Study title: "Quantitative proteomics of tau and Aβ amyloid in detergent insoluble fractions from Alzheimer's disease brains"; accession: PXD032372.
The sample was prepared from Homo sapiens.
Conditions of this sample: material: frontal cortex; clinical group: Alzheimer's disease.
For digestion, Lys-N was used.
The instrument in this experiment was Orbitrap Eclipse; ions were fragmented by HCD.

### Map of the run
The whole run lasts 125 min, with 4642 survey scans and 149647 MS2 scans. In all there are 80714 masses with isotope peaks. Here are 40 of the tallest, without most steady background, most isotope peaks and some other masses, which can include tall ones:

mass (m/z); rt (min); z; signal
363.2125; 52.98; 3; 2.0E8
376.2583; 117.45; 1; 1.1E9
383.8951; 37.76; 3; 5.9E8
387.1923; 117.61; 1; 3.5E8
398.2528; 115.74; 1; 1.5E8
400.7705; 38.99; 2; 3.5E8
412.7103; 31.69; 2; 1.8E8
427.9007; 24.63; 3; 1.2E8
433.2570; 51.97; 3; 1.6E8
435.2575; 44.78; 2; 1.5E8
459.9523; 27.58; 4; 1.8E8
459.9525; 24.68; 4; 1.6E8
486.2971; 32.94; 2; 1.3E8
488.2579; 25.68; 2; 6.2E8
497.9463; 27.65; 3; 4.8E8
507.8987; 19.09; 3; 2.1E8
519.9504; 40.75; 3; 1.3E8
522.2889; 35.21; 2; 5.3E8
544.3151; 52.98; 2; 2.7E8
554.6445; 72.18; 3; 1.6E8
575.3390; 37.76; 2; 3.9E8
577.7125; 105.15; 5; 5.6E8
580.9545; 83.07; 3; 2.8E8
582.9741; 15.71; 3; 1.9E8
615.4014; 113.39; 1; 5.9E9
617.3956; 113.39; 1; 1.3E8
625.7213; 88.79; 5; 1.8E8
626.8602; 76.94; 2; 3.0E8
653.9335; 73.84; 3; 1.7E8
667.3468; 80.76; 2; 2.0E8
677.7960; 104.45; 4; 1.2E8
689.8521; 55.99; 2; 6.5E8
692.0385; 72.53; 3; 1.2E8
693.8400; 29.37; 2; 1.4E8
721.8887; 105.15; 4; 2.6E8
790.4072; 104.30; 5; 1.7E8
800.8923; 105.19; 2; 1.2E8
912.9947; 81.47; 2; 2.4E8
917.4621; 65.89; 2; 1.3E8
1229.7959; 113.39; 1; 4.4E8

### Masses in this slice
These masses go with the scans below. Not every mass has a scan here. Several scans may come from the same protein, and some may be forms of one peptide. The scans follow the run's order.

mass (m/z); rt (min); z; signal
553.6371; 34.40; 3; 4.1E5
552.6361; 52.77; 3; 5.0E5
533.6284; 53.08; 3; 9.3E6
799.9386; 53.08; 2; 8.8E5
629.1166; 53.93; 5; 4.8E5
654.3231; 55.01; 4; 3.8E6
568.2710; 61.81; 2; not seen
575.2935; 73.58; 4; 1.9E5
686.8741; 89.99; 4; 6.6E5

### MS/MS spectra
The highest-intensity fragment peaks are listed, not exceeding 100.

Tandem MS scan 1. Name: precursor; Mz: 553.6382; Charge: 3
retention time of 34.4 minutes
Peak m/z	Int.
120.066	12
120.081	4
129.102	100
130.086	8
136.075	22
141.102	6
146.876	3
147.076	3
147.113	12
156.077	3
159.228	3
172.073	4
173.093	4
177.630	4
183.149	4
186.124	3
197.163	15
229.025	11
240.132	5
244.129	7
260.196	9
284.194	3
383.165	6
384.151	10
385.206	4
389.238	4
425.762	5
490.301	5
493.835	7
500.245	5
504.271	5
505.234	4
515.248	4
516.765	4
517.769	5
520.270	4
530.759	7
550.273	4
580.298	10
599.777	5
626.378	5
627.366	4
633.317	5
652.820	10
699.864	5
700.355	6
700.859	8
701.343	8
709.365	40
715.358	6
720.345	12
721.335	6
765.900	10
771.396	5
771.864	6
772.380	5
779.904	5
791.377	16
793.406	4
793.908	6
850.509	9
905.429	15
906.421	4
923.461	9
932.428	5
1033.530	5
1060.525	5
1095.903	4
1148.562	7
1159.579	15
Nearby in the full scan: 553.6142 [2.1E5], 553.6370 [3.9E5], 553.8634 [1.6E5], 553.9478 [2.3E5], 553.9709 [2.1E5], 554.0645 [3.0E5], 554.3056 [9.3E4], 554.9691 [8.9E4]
Peak annotations: 147.113 is y1 +K | 260.196 is y2 +I | 389.238 is y3 +E | 504.271 is y4 +D | 633.317 is y5 +E | 720.345 is y6 +S | 791.377 is y7 +A | 905.429 is y8 +N | 1033.530 is y9 +K | 1148.562 is y10 +D | 652.820 is y12 2+ +GV | 709.365 is y13 2+ +L | 765.900 is y14 2+ +I | 626.378 is b6 | 700.355 is b13 2+ | 129.102 is y1-H2O | 130.086 is y1-NH3 | 700.859 is y13-NH3 2+ | 850.509 is b8-H2O | 425.762 is b8-H2O 2+ | 385.206 is LGVD internal
Best hit: KILGVDKNASEDEIK
Probability correct: 0.99

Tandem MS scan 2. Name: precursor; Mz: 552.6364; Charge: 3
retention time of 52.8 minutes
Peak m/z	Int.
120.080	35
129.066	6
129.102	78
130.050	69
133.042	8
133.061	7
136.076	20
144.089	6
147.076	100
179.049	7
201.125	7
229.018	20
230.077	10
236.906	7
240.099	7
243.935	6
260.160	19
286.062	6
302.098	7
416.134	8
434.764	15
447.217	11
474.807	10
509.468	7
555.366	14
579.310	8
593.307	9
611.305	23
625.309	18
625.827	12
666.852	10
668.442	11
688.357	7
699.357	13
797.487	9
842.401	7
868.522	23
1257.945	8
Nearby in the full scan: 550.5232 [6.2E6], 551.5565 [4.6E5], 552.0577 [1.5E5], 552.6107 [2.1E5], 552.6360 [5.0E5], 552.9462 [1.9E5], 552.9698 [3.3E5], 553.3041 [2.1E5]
Peak annotations: 147.076 is y1 +Q | 260.160 is y2 +L | 555.366 is b5 | 668.442 is b6 +I | 797.487 is b7 +E | 868.522 is b8 +A | 434.764 is b8 2+ | 129.066 is y1-H2O | 130.050 is y1-NH3 | 230.077 is ND internal | 302.098 is DGE internal
Best hit: KK[Carbamidomethyl]VAAIEALNDGELQ
Probability correct: 0.30

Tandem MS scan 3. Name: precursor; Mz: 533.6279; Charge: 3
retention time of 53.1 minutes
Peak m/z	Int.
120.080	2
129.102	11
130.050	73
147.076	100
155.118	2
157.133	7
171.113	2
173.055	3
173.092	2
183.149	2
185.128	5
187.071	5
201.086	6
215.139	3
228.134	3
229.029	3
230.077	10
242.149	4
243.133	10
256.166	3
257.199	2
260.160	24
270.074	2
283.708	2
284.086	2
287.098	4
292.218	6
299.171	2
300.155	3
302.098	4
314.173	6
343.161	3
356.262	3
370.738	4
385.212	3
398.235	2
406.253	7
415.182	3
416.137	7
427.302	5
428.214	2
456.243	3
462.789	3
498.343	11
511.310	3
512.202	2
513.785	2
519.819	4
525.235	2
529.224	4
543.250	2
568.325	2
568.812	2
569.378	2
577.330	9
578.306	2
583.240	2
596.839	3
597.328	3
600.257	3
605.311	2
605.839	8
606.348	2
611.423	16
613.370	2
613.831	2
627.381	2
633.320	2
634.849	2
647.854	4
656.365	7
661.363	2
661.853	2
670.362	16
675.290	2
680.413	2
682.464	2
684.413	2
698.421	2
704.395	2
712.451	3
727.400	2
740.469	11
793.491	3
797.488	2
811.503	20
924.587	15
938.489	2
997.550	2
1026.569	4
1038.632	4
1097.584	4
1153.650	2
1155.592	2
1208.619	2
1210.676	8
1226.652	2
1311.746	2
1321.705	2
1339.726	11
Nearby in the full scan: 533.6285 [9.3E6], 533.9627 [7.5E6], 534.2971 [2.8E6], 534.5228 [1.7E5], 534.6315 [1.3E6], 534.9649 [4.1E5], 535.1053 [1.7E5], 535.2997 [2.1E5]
Peak annotations: 147.076 is y1 +Q | 260.160 is y2 +L | 675.290 is y6 | 257.199 is b2 +KK | 129.102 is b2 2+ | 356.262 is b3 +V | 427.302 is b4 +A | 498.343 is b5 +A | 611.423 is b6 +I | 740.469 is b7 +E | 370.738 is b7 2+ | 811.503 is b8 +A | 406.253 is b8 2+ | 924.587 is b9 +L | 462.789 is b9 2+ | 1038.632 is b10 +N | 519.819 is b10 2+ | 1153.650 is b11 +D | 577.330 is b11 2+ | 1210.676 is b12 +G | 605.839 is b12 2+ | 1339.726 is b13 +E | 670.362 is b13 2+ | 130.050 is y1-NH3 | 242.149 is y2-H2O | 243.133 is y2-NH3 | 428.214 is y4-H2O | 543.250 is y5-H2O | 793.491 is b8-H2O | 511.310 is b10-NH3 2+ | 568.325 is b11-H2O 2+ | 568.812 is b11-NH3 2+ | 596.839 is b12-H2O 2+ | 597.328 is b12-NH3 2+ | 1321.705 is b13-H2O | 661.363 is b13-H2O 2+ | 661.853 is b13-NH3 2+ | 157.133 is AI-CO internal | 171.113 is VA internal | 173.055 is DG internal | 173.092 is EA-CO internal | 185.128 is AI internal | 187.071 is GE internal | 201.086 is EA internal | 228.134 is LN internal | 230.077 is ND internal | 256.166 is AAI internal | 284.086 is DGE-H2O internal | 287.098 is NDG internal | 299.171 is ALN internal | 300.155 is GEL internal | 302.098 is DGE internal | 314.173 is AIE internal | 343.161 is LND internal | 415.182 is DGEL internal | 416.137 is NDGE internal
Best hit: KKVAAIEALNDGELQ
Probability correct: 0.99

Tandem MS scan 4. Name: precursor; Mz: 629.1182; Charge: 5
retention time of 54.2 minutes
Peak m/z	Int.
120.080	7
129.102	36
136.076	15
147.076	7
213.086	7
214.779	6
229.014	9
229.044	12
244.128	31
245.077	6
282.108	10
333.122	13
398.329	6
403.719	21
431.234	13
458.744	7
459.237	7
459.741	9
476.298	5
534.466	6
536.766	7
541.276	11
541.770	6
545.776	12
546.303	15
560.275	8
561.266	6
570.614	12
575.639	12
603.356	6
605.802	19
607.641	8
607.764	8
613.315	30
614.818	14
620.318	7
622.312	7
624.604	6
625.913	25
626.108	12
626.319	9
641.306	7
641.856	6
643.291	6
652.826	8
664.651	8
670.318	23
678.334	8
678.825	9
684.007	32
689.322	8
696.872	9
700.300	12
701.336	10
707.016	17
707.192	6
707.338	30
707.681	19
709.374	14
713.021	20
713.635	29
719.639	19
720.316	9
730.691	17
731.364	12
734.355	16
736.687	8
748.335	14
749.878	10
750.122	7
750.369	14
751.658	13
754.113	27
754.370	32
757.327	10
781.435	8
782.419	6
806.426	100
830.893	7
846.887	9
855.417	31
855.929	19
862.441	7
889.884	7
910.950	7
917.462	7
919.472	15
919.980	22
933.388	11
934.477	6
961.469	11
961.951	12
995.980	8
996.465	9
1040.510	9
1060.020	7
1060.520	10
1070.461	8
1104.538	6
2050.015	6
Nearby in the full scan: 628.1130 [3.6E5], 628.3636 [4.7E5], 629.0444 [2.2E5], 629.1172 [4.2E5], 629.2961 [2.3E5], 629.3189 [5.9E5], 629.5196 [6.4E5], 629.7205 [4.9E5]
Peak annotations: 709.374 is y5 | 806.426 is y6 +P | 403.719 is y6 2+ | 934.477 is y7 +Q | 652.826 is y11 2+ | 830.893 is y14 2+ +EIN | 862.441 is b15 2+ | 919.472 is b16 2+ +N | 613.315 is b16 3+ | 2050.015 is b18 +PD | 684.007 is b18 3+ | 713.021 is b19 3+ +S | 1104.538 is b20 2+ +A | 736.687 is b20 3+ | 917.462 is y7-NH3 | 459.237 is y7-NH3 2+ | 701.336 is y12-NH3 2+ | 910.950 is b16-NH3 2+ | 1060.020 is b19-H2O 2+ | 1060.520 is b19-NH3 2+ | 136.076 is immonium Y | 919.980 is b16 2+ iso1
Best hit: KPNAAIRDC[Carbamidomethyl]DRAIEINPDSAQPYKWRG
Probability correct: 0.90

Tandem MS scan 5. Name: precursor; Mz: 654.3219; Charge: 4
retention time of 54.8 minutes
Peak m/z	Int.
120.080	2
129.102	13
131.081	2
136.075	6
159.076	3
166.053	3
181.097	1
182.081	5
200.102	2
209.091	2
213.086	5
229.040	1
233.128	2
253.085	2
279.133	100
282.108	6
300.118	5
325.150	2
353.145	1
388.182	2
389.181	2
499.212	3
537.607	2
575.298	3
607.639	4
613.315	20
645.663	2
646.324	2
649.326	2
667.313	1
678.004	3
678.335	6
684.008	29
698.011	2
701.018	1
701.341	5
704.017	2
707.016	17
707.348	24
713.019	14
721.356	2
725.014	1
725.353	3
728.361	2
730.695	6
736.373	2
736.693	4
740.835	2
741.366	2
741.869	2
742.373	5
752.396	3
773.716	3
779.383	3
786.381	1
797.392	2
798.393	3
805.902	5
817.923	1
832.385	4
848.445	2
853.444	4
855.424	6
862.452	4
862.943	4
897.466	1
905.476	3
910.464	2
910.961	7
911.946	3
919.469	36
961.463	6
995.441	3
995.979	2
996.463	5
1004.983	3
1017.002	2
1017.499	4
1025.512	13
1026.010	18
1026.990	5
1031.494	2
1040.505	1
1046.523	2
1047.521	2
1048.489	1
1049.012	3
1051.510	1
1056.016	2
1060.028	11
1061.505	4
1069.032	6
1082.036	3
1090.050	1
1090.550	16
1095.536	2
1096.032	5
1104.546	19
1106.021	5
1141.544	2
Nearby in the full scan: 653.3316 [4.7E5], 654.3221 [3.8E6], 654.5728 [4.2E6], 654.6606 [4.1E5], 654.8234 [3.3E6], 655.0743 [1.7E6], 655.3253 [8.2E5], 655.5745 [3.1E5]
Relative to scan 4, the neutral mass is about 527.30 Da lighter. Recurring here: scan 4's b15 2+, b16 2+, b16 3+, b18 3+, b19 3+, b20 2+ and b20 3+. Moved by the same mass: that scan's y5 to 182.081 (y1 here), y6 to 279.133 (y2 here).
Peak annotations: 182.081 is y1 +Y | 279.133 is y2 +P | 1141.544 is b10 | 649.326 is b11 2+ +R | 805.902 is b14 2+ +AIE | 537.607 is b14 3+ | 862.452 is b15 2+ +I | 575.298 is b15 3+ | 919.469 is b16 2+ +N | 613.315 is b16 3+ | 645.663 is b17 3+ +P | 1025.512 is b18 2+ +D | 684.008 is b18 3+ | 1069.032 is b19 2+ +S | 713.019 is b19 3+ | 1104.546 is b20 2+ +A | 736.693 is b20 3+ | 779.383 is b21 3+ +Q | 389.181 is y3-H2O | 728.361 is y13-H2O 2+ | 786.381 is y14-NH3 2+ | 233.128 is b5-NH3 2+ | 797.392 is b14-NH3 2+ | 853.444 is b15-H2O 2+ | 910.464 is b16-H2O 2+ | 910.961 is b16-NH3 2+ | 1017.002 is b18-NH3 2+ | 1060.028 is b19-H2O 2+ | 1095.536 is b20-H2O 2+ | 1096.032 is b20-NH3 2+ | 131.081 is SA-CO internal | 159.076 is SA internal | 200.102 is AQ internal | 213.086 is PD internal | 282.108 is PDS-H2O internal | 300.118 is PDS internal | 499.212 is PDSAQ internal | 136.075 is immonium Y | 1026.010 is b18 2+ iso1
Best hit: KPNAAIRDC[Carbamidomethyl]DRAIEINPDSAQPY
Probability correct: 0.99

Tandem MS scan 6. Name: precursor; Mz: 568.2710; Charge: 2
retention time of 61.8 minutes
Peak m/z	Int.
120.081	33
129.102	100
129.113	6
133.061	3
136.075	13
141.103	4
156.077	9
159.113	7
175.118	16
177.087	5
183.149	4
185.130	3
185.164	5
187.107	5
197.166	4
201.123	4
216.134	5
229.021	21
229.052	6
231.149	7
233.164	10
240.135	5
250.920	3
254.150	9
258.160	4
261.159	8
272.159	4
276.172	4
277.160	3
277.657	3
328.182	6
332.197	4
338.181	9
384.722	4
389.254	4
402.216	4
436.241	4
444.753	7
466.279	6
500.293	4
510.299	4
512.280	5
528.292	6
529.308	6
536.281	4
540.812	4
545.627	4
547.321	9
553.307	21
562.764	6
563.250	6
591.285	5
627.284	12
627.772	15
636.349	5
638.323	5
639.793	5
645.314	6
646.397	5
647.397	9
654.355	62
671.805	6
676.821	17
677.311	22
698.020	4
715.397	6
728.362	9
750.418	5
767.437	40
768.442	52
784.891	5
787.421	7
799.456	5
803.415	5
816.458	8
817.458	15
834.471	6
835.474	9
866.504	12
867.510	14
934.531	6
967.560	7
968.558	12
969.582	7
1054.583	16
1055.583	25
Peak annotations: none made
Best hit: unassigned
Several fragments fit a peptide of similar m/z: KFLASVSTVLTSKYR [z=3] - 175.118 is y1 | 276.172 is b2 | 338.181 is y2 | 389.254 is b3 | 466.279 is y3 | 547.321 is b5 | 553.307 is y4 | 646.397 is b6 | 654.355 is y5 | 767.437 is y6 | 834.471 is b8 | 866.504 is y7 | 967.560 is y8 | 1054.583 is y9

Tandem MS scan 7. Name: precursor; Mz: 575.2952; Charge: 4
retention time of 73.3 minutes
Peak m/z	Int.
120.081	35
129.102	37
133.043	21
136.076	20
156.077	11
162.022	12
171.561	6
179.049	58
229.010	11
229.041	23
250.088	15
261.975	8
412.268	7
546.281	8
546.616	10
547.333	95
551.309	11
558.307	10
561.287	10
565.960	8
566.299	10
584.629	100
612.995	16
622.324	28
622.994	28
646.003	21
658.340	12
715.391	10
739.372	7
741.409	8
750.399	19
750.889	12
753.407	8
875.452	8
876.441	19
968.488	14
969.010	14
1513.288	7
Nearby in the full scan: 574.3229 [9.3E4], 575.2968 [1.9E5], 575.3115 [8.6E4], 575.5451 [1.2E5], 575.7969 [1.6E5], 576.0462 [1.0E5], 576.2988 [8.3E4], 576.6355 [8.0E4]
Peak annotations: 179.049 is y1 +C[Carbamidomethyl] | 250.088 is y2 +A | 750.399 is b13 2+ | 546.281 is b14 3+ +H | 876.441 is b15 2+ +D | 584.629 is b15 3+ | 622.324 is b16 3+ +L | 646.003 is b17 3+ +A | 133.043 is immonium C(cam) | 546.616 is b14 3+ iso1
Best hit: KAHRLLGHWEEAAHDLALAC[Carbamidomethyl]
Probability correct: 0.90

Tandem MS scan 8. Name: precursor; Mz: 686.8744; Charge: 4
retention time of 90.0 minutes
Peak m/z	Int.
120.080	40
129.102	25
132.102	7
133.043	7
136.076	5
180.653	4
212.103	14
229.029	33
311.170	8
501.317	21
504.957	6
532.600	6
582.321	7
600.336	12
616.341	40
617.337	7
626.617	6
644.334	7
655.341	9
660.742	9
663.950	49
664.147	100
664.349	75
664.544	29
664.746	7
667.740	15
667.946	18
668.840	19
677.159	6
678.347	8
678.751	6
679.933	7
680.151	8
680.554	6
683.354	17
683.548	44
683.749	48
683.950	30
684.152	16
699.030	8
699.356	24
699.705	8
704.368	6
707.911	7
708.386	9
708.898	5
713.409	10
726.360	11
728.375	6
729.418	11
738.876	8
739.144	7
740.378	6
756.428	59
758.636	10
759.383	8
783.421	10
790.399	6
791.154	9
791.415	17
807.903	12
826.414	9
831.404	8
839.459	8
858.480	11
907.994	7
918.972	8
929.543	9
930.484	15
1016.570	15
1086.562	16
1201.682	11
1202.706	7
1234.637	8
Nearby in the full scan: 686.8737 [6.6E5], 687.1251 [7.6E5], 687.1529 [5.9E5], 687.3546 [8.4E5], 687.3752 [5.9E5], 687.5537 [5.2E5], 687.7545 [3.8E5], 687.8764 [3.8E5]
Peak annotations: 501.317 is y5 | 616.341 is y6 +N[Deamidated] | 729.418 is y7 +I | 929.543 is y9 +SL | 1016.570 is y10 +S | 1201.682 is y12 +GK | 707.911 is y14 2+ +NV | 756.428 is y15 2+ +P | 858.480 is y17 2+ +GF | 907.994 is y18 2+ +V | 600.336 is b6 | 713.409 is b7 +I | 930.484 is b9 +GC[Carbamidomethyl] | 1086.562 is b11 +VG | 582.321 is b6-H2O | 311.170 is PNV internal | 120.080 is immonium F | 133.043 is immonium C(cam)
Best hit: KDGVVTIGC[Carbamidomethyl]VGFPNVGKSSLIN[Deamidated]GLVGR
Probability correct: 0.99

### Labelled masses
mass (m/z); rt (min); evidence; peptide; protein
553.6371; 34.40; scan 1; KILGVDKNASEDEIK; DNAJC7
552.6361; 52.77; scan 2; KK[Carbamidomethyl]VAAIEALNDGELQ (only a guess); ST13 (or a close relative), if the peptide is right
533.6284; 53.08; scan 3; KKVAAIEALNDGELQ; ST13 (or a close relative)
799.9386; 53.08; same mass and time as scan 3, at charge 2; KKVAAIEALNDGELQ; ST13 (or a close relative)
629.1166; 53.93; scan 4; KPNAAIRDC[Carbamidomethyl]DRAIEINPDSAQPYKWRG; ST13
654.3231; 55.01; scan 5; KPNAAIRDC[Carbamidomethyl]DRAIEINPDSAQPY; ST13 (or a close relative)
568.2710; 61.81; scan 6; unknown; -
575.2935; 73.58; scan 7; KAHRLLGHWEEAAHDLALAC[Carbamidomethyl]; ST13 (or a close relative)
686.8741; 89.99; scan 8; KDGVVTIGC[Carbamidomethyl]VGFPNVGKSSLIN[Deamidated]GLVGR; GNL1

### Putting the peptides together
- Scans 3, 4, 5 and 7: 4 peptides of Hsc70-interacting protein (ST13, P50502). These scans cover residues 117-131 and 163-209 of its 369 residues. 3 of the peptides could also come from a close relative. Scan 2 may belong here too.